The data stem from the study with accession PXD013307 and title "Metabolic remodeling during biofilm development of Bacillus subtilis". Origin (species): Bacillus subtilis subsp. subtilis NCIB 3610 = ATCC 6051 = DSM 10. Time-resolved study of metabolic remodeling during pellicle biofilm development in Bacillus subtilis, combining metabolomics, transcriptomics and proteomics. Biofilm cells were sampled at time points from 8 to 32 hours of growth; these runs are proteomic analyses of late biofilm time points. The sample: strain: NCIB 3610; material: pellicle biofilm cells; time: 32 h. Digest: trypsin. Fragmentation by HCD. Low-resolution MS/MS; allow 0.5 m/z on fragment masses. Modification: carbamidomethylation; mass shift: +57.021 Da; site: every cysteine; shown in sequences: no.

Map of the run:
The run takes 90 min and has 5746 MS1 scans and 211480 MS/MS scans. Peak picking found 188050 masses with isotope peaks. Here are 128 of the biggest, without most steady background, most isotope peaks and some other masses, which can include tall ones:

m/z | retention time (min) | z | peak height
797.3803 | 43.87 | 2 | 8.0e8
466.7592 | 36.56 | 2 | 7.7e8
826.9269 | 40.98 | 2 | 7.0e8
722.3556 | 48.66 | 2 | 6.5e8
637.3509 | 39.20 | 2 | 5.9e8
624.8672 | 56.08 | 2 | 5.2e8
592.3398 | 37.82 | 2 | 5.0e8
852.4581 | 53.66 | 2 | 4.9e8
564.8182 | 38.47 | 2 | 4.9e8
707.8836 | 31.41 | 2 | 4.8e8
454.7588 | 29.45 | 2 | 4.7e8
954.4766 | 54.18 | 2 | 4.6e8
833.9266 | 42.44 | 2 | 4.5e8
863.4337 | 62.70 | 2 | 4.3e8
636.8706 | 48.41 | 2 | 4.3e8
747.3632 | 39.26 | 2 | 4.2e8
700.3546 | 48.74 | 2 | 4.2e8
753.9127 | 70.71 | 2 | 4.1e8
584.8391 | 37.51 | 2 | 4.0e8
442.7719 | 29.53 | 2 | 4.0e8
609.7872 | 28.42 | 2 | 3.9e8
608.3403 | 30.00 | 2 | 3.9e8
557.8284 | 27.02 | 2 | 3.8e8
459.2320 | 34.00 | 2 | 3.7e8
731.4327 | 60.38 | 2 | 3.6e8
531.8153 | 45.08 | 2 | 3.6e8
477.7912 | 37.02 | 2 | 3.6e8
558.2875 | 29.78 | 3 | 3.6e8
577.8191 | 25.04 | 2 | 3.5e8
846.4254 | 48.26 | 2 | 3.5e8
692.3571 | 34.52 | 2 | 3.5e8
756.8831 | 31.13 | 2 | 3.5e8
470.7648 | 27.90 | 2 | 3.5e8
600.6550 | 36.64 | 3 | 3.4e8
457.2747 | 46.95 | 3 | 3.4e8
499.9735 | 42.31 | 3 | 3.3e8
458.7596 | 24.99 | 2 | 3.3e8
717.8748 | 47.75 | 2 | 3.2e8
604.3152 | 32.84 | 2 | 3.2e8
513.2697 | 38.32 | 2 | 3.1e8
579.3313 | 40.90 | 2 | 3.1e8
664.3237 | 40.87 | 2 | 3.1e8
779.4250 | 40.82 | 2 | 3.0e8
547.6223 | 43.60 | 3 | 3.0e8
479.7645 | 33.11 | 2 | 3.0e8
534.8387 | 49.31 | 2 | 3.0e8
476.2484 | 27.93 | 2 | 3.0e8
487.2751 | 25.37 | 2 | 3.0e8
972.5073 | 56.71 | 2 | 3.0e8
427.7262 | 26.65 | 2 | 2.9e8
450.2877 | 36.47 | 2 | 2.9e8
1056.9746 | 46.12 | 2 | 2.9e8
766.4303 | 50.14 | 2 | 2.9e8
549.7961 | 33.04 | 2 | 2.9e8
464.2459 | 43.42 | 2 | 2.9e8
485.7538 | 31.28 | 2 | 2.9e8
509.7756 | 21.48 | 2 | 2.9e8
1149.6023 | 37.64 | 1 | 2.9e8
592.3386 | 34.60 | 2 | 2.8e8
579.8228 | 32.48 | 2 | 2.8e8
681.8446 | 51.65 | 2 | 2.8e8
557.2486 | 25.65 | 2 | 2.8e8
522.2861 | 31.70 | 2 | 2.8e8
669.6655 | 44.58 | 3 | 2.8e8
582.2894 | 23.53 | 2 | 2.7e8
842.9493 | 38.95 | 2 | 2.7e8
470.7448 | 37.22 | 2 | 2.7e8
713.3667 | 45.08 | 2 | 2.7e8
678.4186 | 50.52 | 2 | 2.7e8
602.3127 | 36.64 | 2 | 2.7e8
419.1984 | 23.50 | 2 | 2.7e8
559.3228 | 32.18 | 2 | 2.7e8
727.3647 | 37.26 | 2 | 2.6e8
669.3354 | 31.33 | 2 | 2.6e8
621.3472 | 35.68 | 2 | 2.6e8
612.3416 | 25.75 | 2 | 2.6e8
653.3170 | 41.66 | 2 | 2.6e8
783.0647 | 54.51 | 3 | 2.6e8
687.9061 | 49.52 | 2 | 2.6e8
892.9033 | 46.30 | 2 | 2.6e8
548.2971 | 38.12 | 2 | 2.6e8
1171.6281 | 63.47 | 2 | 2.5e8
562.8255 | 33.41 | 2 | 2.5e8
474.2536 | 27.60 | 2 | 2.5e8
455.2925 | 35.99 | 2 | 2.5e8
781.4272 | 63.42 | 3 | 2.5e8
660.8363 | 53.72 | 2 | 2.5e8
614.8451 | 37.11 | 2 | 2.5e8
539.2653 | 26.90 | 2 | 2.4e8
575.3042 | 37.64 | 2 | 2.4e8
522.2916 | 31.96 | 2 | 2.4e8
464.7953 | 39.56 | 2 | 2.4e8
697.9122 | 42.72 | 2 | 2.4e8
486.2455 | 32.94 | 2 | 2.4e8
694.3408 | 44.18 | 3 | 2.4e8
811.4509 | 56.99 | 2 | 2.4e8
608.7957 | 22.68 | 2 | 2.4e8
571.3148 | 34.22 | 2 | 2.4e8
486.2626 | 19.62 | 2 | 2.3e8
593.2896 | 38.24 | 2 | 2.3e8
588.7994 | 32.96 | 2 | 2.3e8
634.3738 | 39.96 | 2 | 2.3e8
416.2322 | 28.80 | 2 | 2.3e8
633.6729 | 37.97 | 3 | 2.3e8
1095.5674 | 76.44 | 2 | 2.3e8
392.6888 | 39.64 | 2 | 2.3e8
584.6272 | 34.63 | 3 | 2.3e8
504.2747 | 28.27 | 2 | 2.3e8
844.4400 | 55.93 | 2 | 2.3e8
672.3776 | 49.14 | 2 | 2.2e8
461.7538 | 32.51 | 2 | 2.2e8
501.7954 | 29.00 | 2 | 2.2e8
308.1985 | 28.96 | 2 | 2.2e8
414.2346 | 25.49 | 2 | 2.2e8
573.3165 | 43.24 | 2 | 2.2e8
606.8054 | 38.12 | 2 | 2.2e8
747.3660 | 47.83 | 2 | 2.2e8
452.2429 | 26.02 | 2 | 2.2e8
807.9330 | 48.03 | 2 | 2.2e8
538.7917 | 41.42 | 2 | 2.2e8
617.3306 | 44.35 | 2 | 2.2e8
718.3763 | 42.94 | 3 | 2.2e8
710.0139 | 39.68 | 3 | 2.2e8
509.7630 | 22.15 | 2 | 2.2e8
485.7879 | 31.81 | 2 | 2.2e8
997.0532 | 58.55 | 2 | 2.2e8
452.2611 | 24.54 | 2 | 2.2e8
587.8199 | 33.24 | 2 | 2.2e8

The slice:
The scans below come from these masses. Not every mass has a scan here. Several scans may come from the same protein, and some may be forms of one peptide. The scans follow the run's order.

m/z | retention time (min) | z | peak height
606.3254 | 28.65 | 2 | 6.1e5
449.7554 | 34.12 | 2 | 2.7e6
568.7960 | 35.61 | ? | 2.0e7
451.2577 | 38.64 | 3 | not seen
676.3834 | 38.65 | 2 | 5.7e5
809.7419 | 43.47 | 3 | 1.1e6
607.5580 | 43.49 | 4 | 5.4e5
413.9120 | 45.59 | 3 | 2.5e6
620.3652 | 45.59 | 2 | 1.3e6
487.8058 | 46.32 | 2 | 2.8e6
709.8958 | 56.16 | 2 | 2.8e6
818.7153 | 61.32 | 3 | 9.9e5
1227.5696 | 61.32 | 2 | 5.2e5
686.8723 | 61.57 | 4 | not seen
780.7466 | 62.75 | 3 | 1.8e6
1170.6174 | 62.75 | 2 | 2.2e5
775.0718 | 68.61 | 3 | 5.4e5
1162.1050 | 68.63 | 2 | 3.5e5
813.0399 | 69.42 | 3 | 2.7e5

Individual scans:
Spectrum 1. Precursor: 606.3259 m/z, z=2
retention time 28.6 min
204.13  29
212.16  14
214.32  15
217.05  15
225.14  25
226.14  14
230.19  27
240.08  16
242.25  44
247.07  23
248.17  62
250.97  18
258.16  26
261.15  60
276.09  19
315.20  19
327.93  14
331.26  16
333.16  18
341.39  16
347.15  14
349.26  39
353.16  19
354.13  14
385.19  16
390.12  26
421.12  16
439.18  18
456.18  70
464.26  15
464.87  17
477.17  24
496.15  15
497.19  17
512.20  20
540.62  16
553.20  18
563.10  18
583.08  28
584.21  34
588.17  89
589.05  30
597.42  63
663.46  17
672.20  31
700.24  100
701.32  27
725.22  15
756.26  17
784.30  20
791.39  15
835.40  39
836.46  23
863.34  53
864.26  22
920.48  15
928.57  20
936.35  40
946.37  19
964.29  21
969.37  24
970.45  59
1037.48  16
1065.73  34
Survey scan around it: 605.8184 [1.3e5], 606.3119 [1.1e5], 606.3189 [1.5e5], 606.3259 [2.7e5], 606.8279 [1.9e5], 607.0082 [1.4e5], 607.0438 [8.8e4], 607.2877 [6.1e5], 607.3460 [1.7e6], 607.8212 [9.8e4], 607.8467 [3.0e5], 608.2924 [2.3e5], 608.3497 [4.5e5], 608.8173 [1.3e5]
Interpreted peaks: 230.19: y2-H2O, 242.25: a2, 248.17: y2, 331.26: y3-H2O, 349.26: y3, 439.18: b4-NH3, 456.18: b4, 512.20: y4, 553.20: b5, 597.42: p-H2O²⁺, 700.24: b6, 701.32: b6 13C, 756.26: y6, 863.34: b7, 864.26: b7 13C, 946.37: b8-H2O, 964.29: b8, 1037.48: y9-H2O or a9, 1065.73: b9
Best match: RLGEPFYTTK
Certainty: 0.99
From: Sporulation kinase E (kinE, O31661)

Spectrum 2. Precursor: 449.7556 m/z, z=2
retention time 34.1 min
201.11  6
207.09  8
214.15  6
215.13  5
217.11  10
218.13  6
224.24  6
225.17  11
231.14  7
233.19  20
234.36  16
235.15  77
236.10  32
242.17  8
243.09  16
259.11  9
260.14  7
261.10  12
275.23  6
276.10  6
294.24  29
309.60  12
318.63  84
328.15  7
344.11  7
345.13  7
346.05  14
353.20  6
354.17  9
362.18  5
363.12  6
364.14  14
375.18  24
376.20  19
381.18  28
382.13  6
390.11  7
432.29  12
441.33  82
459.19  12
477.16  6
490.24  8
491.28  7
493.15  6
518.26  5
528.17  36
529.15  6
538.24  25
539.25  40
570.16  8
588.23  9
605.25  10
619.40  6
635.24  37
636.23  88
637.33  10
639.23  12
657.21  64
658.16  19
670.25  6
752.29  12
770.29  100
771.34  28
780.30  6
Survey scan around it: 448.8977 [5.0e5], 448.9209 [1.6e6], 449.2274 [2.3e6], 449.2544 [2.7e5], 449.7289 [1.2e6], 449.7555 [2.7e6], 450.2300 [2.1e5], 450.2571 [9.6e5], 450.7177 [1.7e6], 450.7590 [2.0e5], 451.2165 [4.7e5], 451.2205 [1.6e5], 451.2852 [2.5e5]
Interpreted peaks: 214.15: a2, 242.17: b2, 276.10: y2-H2O, 353.20: b3-H2O, 354.17: b3-NH3, 363.12: y3-H2O, 381.18: y3, 382.13: y3 13C, 490.24: a4, 518.26: b4, 528.17: y4, 529.15: y4 13C, 588.23: b5-NH3, 605.25: b5, 639.23: y5-H2O, 657.21: y5, 658.16: y5 13C, 752.29: b6, 770.29: y6, 771.34: y6 13C
Best match: KLEFSFK
Certainty: 0.99
From: Sporulation kinase E (kinE, O31661)

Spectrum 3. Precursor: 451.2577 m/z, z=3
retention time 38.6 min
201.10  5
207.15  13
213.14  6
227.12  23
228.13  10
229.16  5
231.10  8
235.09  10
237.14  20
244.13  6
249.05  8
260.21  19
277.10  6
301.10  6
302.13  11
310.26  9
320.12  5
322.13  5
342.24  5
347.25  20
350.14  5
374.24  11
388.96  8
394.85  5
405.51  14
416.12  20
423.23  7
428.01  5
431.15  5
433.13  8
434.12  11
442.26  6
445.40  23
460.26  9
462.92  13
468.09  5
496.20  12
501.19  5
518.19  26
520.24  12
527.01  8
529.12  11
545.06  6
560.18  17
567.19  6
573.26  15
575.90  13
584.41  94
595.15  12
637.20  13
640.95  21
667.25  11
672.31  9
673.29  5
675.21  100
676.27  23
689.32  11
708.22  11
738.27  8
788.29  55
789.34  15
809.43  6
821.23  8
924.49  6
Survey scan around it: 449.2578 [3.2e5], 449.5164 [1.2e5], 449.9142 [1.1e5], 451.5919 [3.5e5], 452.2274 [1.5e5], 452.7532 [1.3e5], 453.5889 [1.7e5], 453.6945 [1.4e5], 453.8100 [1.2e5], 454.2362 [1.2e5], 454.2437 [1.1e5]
Interpreted peaks: 260.21: y2, 347.25: y3, 405.51: y7²⁺, 442.26: y4-H2O, 445.40: p-H2O³⁺, 460.26: y4, 462.92: y8²⁺, 527.01: y9²⁺, 573.26: y5, 584.41: y10²⁺, 640.95: y11²⁺, 672.31: y6, 809.43: y7, 924.49: y8
Best match: ALDQDHVLISLK
Certainty: 0.99
From: Sporulation kinase E (kinE, O31661)

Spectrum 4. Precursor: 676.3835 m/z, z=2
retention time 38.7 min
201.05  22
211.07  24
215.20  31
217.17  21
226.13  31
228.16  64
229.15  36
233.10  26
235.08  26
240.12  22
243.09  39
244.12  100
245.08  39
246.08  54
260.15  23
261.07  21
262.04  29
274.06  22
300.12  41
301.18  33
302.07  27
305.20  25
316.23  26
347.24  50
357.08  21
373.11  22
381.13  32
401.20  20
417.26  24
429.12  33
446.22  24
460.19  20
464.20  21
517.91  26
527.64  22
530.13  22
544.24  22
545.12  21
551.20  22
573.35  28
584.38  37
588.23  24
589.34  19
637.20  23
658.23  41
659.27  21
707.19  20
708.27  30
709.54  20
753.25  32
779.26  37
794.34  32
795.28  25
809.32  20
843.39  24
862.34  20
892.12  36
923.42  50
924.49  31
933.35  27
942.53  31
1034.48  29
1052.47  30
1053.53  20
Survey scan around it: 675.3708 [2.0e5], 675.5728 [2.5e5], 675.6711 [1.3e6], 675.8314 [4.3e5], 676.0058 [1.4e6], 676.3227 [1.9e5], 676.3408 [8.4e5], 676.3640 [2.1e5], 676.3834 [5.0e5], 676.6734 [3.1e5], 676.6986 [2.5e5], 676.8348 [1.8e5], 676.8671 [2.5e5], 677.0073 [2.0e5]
The same neutral mass as scan 3, at another charge and at about the same time. Recurring here: that scan's y2, y3, y4, y5, y7, y8 and y10²⁺.
Interpreted peaks: 260.15: y2, 300.12: b3, 347.24: y3, 460.19: y4, 573.35: y5, 584.38: y10²⁺, 779.26: b7, 809.32: y7, 924.49: y8, 1034.48: y9-H2O, 1052.47: y9, 1053.53: y9 13C
Best match: ALDQDHVLISLK
Certainty: 0.99
From: Sporulation kinase E (kinE, O31661)

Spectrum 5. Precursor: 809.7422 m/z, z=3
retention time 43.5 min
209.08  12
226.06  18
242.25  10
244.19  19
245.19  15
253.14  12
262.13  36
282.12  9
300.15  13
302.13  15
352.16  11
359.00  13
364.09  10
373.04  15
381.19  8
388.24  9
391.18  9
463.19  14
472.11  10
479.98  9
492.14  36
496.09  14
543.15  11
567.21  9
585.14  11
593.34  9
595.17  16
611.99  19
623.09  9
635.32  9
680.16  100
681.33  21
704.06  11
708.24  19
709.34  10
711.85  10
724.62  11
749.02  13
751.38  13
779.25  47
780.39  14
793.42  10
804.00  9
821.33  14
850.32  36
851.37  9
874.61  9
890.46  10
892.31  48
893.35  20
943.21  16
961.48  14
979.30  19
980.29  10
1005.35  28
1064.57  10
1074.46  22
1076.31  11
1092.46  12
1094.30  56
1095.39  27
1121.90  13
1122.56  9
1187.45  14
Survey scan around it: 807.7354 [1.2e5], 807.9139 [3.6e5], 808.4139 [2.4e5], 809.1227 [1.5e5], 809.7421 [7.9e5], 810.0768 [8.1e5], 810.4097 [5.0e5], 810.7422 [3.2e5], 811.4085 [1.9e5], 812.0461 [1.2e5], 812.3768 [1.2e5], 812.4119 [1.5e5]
Against scan 4, this peptide measures about 1075.45 Da heavier. The peaks in common include scan 4's b3 and b7. Moved by the same mass, divided by the ion's charge: scan 4's y10²⁺ to 1121.90 (y20²⁺ here).
Interpreted peaks: 262.13: y2, 300.15: b3, 373.04: y3-H2O, 391.18: y3, 492.14: y4, 543.15: b5, 611.99: y11²⁺, 623.09: y5, 680.16: y6 or b6, 711.85: y13²⁺, 779.25: b7, 780.39: b7 13C, 850.32: y8, 851.37: y8 13C, 874.61: y16²⁺ or b16²⁺, 892.31: b8, 893.35: b8 13C, 943.21: y17²⁺, 979.30: y9, 980.29: y9 13C, 1005.35: b9, 1064.57: y19²⁺, 1074.46: b10-H2O or b20-H2O²⁺, 1076.31: y10-H2O, 1092.46: b10, 1094.30: y10, 1095.39: y10 13C, 1121.90: y20²⁺
Best match: ALDQDHVLISLKDEGIGMTEDK
Certainty: 0.99
From: Sporulation kinase E (kinE, O31661)

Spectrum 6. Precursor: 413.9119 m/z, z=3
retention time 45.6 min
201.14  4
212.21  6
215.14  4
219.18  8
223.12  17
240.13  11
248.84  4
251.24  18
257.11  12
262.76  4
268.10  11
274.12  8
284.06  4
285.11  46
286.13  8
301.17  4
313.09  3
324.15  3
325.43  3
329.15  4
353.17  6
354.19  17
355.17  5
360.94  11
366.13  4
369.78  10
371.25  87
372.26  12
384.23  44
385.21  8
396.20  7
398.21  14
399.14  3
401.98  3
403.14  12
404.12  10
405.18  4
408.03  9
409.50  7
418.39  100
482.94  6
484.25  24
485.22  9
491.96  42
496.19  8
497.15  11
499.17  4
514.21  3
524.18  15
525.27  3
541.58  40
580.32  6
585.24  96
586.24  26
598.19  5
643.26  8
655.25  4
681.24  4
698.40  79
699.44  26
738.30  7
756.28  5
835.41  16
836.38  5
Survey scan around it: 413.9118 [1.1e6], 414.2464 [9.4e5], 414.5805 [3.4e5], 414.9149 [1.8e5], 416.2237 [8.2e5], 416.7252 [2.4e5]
Interpreted peaks: 240.13: b3-H2O, 257.11: y2-NH3, 274.12: y2, 353.17: y3-H2O, 354.19: y3-NH3, 355.17: y3-NH3 13C, 369.78: b7-H2O²⁺, 371.25: y3, 372.26: y3 13C, 408.03: p-H2O³⁺, 418.39: y7²⁺, 484.25: y4, 485.22: y4 13C, 491.96: y8²⁺, 524.18: b5-H2O or b10-H2O²⁺, 541.58: y9²⁺, 585.24: y5, 586.24: y5 13C, 655.25: b6, 698.40: y6, 699.44: y6 13C, 756.28: b7, 835.41: y7, 836.38: y7 13C
Best match: GTVFHITLPVR
Certainty: 0.99
From: Sporulation kinase E (kinE, O31661)

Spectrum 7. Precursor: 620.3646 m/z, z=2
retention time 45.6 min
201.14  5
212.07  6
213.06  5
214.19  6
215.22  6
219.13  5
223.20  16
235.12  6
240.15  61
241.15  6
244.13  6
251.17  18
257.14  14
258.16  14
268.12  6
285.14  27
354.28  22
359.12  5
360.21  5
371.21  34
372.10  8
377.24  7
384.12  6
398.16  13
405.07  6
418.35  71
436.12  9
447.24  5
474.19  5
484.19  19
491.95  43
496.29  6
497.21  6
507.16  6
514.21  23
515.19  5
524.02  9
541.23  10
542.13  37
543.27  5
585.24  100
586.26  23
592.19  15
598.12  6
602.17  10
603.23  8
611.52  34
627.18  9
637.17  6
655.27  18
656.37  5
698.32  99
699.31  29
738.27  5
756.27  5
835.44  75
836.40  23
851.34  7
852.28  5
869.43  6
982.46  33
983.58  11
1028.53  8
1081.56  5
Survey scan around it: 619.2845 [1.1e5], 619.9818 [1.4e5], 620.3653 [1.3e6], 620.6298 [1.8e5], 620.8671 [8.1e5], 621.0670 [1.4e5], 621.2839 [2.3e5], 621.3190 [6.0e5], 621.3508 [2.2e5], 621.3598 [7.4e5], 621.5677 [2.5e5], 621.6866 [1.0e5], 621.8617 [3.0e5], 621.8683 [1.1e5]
The same neutral mass as scan 6, in a different charge state and at about the same time. The peaks in common include scan 6's y3, y4, y5, y6, y7, y7²⁺, y8²⁺ and y9²⁺.
Interpreted peaks: 257.14: y2-NH3, 258.16: b3, 371.21: y3, 372.10: y3 13C, 377.24: a4, 405.07: b4, 418.35: y7²⁺, 484.19: y4, 491.95: y8²⁺, 514.21: a5, 541.23: y9²⁺, 542.13: b5, 543.27: b5 13C, 585.24: y5, 586.26: y5 13C, 611.52: p-H2O²⁺, 637.17: b6-H2O, 655.27: b6, 656.37: b6 13C, 698.32: y6, 699.31: y6 13C, 738.27: b7-H2O, 756.27: b7, 835.44: y7, 836.40: y7 13C, 851.34: b8-H2O, 852.28: b8-H2O 13C, 869.43: b8, 982.46: y8, 983.58: y8 13C, 1081.56: y9
Best match: GTVFHITLPVR
Certainty: 0.99
From: Sporulation kinase E (kinE, O31661)

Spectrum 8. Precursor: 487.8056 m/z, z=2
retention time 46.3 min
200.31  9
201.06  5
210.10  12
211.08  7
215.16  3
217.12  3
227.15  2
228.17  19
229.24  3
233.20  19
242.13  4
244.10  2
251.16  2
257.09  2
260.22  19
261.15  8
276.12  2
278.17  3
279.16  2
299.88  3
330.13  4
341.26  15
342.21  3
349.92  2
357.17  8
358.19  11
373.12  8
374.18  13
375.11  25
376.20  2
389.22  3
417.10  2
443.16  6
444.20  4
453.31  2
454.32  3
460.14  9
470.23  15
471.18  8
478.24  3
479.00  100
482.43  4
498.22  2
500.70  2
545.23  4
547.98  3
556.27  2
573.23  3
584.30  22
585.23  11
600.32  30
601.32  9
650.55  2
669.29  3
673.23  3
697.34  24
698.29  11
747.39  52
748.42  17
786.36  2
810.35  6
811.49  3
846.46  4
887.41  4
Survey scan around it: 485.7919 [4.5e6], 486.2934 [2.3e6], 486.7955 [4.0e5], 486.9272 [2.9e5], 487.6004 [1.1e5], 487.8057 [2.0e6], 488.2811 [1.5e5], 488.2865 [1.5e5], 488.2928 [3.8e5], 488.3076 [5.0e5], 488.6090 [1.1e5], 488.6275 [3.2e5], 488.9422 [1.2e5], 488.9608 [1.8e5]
Interpreted peaks: 210.10: b2-H2O, 228.17: b2, 242.13: y2-H2O, 260.22: y2, 357.17: b3-H2O, 358.19: b3-NH3, 373.12: y3, 374.18: y6²⁺, 375.11: b3, 376.20: b3 13C, 470.23: b4-H2O or y4-NH3, 479.00: p-H2O²⁺, 584.30: b5-H2O, 600.32: y5, 601.32: y5 13C, 697.34: b6-H2O, 747.39: y6, 748.42: y6 13C, 810.35: b7-H2O, 846.46: y7
Best match: QVFINIIK
Certainty: 0.35
Competing matches: QVFINILK [0.30]; QVFINLIK [0.30]
From: Sporulation kinase E (kinE, O31661) (or a close relative)

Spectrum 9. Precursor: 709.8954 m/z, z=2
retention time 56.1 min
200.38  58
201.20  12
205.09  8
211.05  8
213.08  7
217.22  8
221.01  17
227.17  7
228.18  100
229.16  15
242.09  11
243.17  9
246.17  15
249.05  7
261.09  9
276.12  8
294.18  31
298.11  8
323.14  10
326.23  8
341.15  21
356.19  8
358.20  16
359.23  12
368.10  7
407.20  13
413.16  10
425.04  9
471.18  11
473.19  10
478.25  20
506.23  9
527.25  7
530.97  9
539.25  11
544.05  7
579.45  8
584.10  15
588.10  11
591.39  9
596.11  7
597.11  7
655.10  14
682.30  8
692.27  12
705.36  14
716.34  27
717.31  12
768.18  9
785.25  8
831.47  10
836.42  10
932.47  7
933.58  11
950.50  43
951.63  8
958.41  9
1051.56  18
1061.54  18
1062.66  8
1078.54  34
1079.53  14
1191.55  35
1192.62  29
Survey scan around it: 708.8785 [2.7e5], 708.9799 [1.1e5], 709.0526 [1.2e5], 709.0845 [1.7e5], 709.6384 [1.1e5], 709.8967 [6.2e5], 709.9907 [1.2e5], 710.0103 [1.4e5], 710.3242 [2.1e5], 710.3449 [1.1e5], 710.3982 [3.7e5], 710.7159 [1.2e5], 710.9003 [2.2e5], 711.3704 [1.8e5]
Interpreted peaks: 211.05: b2-NH3, 228.18: b2, 276.12: y2-H2O, 294.18: y2, 323.14: b3-H2O, 341.15: b3, 407.20: y3, 478.25: y4, 591.39: y5, 705.36: y6, 836.42: y7, 932.47: y8-H2O, 950.50: y8, 951.63: y8 13C, 1061.54: y9-NH3, 1062.66: y9-NH3 13C, 1078.54: y9, 1079.53: y9 13C, 1191.55: y10, 1192.62: y10 13C
Best match: NIIQNMNLAIFK
Certainty: 0.99
From: Sporulation kinase E (kinE, O31661)

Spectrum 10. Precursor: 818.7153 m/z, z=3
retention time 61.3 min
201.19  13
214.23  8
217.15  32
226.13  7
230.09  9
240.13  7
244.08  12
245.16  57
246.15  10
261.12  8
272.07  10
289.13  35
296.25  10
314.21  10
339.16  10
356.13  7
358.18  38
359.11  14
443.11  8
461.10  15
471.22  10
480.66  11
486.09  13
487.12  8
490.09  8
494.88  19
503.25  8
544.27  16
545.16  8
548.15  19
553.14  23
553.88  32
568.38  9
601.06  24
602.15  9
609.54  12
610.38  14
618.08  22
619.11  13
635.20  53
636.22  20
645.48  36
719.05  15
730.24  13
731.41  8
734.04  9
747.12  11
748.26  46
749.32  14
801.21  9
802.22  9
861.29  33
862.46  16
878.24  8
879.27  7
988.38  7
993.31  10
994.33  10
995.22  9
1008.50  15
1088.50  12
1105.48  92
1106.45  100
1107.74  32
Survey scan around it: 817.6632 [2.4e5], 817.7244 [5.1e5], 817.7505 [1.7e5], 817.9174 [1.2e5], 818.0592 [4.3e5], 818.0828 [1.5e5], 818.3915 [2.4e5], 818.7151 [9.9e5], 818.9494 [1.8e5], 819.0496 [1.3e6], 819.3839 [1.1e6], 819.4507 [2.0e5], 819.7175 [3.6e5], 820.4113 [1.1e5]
Interpreted peaks: 272.07: y2-NH3, 289.13: y2, 356.13: b3, 443.11: y4-H2O, 461.10: y4, 503.25: b4, 548.15: y5, 553.14: y10²⁺, 635.20: y6, 636.22: y6 13C, 730.24: b6-NH3 or y7-H2O, 747.12: b6, 748.26: y7, 749.32: y7 13C, 861.29: y8, 862.46: y8 13C, 878.24: b7, 988.38: b17-H2O²⁺, 993.31: b8, 1008.50: y9, 1088.50: y10-NH3, 1105.48: y10
Best match: QINFDEMDNEIPFLLSSGDNR
Certainty: 0.99
From: Sporulation kinase E (kinE, O31661)

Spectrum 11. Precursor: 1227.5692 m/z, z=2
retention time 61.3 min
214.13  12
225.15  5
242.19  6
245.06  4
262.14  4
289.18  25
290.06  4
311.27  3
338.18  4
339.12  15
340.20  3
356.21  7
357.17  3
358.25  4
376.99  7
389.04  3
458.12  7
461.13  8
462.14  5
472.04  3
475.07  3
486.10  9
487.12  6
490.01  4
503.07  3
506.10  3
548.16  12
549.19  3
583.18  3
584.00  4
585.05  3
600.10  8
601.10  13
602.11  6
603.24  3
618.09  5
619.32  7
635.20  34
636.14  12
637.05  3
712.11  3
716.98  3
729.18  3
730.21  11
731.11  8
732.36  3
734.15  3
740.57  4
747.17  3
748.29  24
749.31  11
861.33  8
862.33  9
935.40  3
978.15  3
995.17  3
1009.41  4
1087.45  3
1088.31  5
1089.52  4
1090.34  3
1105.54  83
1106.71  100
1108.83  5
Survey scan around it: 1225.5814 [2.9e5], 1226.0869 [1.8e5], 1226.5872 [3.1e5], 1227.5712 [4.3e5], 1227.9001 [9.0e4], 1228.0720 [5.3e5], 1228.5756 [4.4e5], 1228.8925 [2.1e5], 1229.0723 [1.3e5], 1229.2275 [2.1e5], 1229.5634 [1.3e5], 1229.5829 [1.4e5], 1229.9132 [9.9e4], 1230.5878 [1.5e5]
Same neutral mass as scan 10, in a different charge state and at about the same time. The peaks in common include scan 10's b3, b6, y2, y4, y5, y6, y7 and y10.
Interpreted peaks: 214.13: a2, 225.15: b2-NH3, 242.19: b2, 289.18: y2, 338.18: b3-H2O, 339.12: b3-NH3, 356.21: b3, 461.13: y4, 486.10: b4-NH3, 548.16: y5, 549.19: y5 13C, 600.10: b5-H2O, 601.10: b5-NH3, 602.11: b5-NH3 13C, 635.20: y6, 636.14: y6 13C, 729.18: b6-H2O, 730.21: b6-NH3, 747.17: b6, 748.29: y7, 749.31: y7 13C, 861.33: b7-NH3 or y8, 1087.45: y10-H2O, 1105.54: y10, 1106.71: y19²⁺
Best match: QINFDEMDNEIPFLLSSGDNR
Certainty: 0.99
From: Sporulation kinase E (kinE, O31661)

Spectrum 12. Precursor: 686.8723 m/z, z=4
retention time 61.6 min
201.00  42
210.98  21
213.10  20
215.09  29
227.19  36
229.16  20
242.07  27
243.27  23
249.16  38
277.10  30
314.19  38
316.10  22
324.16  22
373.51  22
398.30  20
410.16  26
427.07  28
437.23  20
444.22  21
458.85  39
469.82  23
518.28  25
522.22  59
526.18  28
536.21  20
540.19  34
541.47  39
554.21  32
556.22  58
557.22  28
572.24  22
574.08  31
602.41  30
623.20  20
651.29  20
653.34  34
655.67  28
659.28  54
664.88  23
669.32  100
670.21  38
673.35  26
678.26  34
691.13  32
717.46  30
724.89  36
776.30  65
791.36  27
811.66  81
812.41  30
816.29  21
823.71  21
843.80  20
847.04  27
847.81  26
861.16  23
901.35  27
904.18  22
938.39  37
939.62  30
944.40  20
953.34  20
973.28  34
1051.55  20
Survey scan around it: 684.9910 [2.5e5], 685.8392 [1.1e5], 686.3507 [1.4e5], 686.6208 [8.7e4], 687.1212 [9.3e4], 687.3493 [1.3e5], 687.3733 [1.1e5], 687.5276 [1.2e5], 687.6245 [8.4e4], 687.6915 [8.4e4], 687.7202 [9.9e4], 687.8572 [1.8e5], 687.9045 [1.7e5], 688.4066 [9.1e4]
Interpreted peaks: 242.07: y2-H2O, 469.82: b9²⁺, 526.18: b10²⁺ or a5, 536.21: b5-H2O, 541.47: y15³⁺, 554.21: b5, 653.34: b6, 664.88: y19³⁺, 673.35: b14-H2O²⁺, 691.13: y12²⁺, 776.30: y14²⁺, 791.36: b8-H2O, 811.66: y15²⁺, 847.04: y16²⁺, 938.39: b9, 1051.55: b10
Best match: SDTLHVVGELAAGIAHEIRNPMTALK isolated at M+1
Certainty: 0.90
From: Sporulation kinase E (kinE, O31661)

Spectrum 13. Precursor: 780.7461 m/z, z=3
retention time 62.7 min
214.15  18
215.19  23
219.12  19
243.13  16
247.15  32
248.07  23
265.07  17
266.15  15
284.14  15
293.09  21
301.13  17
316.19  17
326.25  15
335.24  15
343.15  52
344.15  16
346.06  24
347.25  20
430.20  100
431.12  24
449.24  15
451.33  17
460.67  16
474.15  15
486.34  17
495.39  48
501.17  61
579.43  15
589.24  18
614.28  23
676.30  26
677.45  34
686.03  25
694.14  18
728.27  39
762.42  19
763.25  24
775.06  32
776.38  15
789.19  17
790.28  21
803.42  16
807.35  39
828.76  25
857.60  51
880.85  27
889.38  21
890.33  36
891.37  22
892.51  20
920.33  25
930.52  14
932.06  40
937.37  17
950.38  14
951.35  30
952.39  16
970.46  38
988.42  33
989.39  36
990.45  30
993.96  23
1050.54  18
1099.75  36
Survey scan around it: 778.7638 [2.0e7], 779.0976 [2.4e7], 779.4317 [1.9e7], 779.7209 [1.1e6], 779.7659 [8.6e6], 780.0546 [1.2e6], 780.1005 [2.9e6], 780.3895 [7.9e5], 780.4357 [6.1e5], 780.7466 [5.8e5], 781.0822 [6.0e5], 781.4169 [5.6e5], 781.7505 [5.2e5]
Interpreted peaks: 343.15: y3, 430.20: y4, 431.12: y4 13C, 460.67: b8²⁺, 501.17: y5, 614.28: y6, 676.30: b6-H2O, 686.03: b12²⁺, 728.27: y7, 775.06: p-H2O³⁺, 807.35: b7, 920.33: b16²⁺ or b8, 970.46: y9
Best match: QHSLLDIISAYEIENLASPAR
Certainty: 0.99
From: Sporulation kinase E (kinE, O31661)

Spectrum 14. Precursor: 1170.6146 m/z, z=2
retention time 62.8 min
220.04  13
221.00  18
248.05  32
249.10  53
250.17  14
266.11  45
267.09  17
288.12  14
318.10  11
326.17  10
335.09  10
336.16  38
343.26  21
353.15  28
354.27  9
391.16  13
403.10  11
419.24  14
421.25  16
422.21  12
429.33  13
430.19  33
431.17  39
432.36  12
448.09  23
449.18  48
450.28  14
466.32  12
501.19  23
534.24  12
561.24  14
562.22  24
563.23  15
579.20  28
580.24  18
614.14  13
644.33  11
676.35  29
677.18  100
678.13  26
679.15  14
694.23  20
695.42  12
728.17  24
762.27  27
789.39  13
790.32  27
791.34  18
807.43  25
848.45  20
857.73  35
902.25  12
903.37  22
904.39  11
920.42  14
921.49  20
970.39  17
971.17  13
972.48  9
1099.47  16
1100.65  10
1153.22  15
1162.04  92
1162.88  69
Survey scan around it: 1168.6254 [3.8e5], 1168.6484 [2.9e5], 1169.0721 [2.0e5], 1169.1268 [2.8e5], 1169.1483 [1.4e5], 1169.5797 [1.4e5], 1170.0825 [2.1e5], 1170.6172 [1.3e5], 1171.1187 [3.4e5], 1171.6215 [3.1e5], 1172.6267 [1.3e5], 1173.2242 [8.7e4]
Same neutral mass as scan 13, at another charge and at about the same time. Shared peaks include scan 13's b7, y3, y4, y5, y6 and y9.
Interpreted peaks: 248.05: b2-H2O, 249.10: b2-NH3, 266.11: b2, 326.17: y3-NH3, 335.09: b3-H2O, 336.16: b3-NH3, 343.26: y3, 353.15: b3, 354.27: b3 13C, 430.19: y4, 448.09: b4-H2O, 449.18: b4-NH3, 450.28: b4-NH3 13C, 466.32: b4, 501.19: y5, 561.24: b5-H2O, 562.22: b5-NH3, 579.20: b5, 614.14: y6, 676.35: b6-H2O, 694.23: b6, 789.39: b7-H2O, 790.32: b7-NH3, 791.34: b7-NH3 13C, 807.43: b7, 903.37: b8-NH3, 904.39: b8-NH3 13C, 920.42: b8, 970.39: y9, 1099.47: y10, 1100.65: y10 13C, 1162.04: p-H2O²⁺
Best match: QHSLLDIISAYEIENLASPAR
Certainty: 0.99
From: Sporulation kinase E (kinE, O31661)

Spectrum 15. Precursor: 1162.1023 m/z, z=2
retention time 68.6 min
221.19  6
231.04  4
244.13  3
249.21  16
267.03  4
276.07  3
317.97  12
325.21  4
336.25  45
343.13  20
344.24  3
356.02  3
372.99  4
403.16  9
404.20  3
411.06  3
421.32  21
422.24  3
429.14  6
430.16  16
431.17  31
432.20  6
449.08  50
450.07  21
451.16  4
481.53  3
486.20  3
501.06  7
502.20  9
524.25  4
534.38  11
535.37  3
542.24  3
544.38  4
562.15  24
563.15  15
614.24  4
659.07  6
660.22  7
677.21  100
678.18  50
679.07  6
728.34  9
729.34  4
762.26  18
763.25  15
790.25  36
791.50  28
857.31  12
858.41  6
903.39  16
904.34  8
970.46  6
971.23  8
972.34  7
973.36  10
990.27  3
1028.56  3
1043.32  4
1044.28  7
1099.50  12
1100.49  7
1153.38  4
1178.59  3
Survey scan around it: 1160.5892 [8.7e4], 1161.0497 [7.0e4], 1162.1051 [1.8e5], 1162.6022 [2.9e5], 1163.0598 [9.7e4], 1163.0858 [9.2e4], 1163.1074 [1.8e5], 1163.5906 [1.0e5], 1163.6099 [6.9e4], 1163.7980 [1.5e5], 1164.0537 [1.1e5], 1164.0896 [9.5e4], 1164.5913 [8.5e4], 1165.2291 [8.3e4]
Compared with scan 14, this peptide measures about 17.02 Da lighter. Recurring here: scan 14's y3, y4, y5, y6, y9 and y10. Shifted by that mass: scan 14's b2 to 249.21, b4 to 449.08, b5 to 562.15, b6 to 677.21, b7 to 790.25.
Interpreted peaks: 231.04: b2-H2O, 249.21: b2, 317.97: b3-H2O, 325.21: y3-H2O, 343.13: y3, 430.16: y4, 431.17: b4-H2O, 449.08: b4, 501.06: y5, 562.15: b5, 614.24: y6, 660.22: b6-NH3, 677.21: b6, 678.18: b6 13C, 728.34: y7, 729.34: y7 13C, 762.26: a7, 790.25: b7, 857.31: y8, 858.41: y8 13C, 903.39: b8, 904.34: b8 13C, 970.46: y9, 973.36: b9-NH3, 1099.50: y10, 1100.49: y10 13C
Best match: [Gln->pyro-Glu]-QHSLLDIISAYEIENLASPAR
Certainty: 0.99
From: Sporulation kinase E (kinE, O31661)

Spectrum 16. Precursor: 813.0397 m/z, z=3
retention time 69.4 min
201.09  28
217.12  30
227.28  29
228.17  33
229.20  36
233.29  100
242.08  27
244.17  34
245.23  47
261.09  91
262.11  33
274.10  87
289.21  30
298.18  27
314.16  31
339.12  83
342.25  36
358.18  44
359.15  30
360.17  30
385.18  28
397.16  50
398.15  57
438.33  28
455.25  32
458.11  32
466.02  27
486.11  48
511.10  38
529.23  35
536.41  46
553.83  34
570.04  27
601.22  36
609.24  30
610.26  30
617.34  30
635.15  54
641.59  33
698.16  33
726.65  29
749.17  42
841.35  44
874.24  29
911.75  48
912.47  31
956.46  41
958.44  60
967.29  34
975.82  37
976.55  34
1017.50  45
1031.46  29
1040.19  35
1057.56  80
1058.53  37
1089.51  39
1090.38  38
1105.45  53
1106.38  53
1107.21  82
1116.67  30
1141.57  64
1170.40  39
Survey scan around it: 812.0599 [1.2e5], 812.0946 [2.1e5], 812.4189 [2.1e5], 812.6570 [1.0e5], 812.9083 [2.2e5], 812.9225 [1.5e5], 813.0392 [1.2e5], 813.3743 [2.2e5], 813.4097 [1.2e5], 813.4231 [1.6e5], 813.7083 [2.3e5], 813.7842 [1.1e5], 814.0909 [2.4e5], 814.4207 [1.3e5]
Compared with scan 11, this peptide measures about 17.03 Da lighter. The peaks in common include scan 11's y2, y6 and y10. Shifted by that mass: scan 11's b3 to 339.12.
Interpreted peaks: 289.21: y2, 339.12: b3, 486.11: b4, 601.22: b5 or b10-H2O²⁺, 610.26: b10²⁺ or y11²⁺, 635.15: y6, 976.55: y17²⁺, 1017.50: b18²⁺, 1105.45: y10, 1107.21: y19²⁺
Best match: [Gln->pyro-Glu]-QINFDEMDNEIPFLLSSGDNR
Certainty: 0.99
From: Sporulation kinase E (kinE, O31661)

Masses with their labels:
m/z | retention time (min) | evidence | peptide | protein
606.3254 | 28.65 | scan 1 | RLGEPFYTTK | kinE
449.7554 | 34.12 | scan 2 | KLEFSFK | kinE
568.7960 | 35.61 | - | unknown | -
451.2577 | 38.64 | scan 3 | ALDQDHVLISLK | kinE
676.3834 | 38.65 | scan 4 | ALDQDHVLISLK | kinE
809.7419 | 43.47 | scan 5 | ALDQDHVLISLKDEGIGMTEDK | kinE
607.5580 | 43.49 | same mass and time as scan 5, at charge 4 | ALDQDHVLISLKDEGIGMTEDK | kinE
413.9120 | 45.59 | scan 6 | GTVFHITLPVR | kinE
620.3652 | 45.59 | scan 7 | GTVFHITLPVR | kinE
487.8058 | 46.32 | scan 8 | QVFINIIK (I or L uncertain) | kinE (or a close relative)
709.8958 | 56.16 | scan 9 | NIIQNMNLAIFK | kinE
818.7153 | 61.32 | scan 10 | QINFDEMDNEIPFLLSSGDNR | kinE
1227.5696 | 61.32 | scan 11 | QINFDEMDNEIPFLLSSGDNR | kinE
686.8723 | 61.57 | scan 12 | SDTLHVVGELAAGIAHEIRNPMTALK isolated at M+1 | kinE
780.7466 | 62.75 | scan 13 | QHSLLDIISAYEIENLASPAR | kinE
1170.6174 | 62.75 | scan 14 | QHSLLDIISAYEIENLASPAR | kinE
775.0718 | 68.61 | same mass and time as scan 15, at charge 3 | [Gln->pyro-Glu]-QHSLLDIISAYEIENLASPAR | kinE
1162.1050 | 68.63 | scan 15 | [Gln->pyro-Glu]-QHSLLDIISAYEIENLASPAR | kinE
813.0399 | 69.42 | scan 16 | [Gln->pyro-Glu]-QINFDEMDNEIPFLLSSGDNR | kinE

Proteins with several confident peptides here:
- Scans 1, 2, 3, 4, 5, 6, 7, 8, 9, 10, 11, 12, 13, 14, 15 and 16: 10 peptides of Sporulation kinase E (kinE, O31661). These scans cover residues 435-483, 485-496, 511-536, 629-636, 654-675, 678-687 and 718-728 of its 738 residues. 1 of the peptides could also come from a close relative.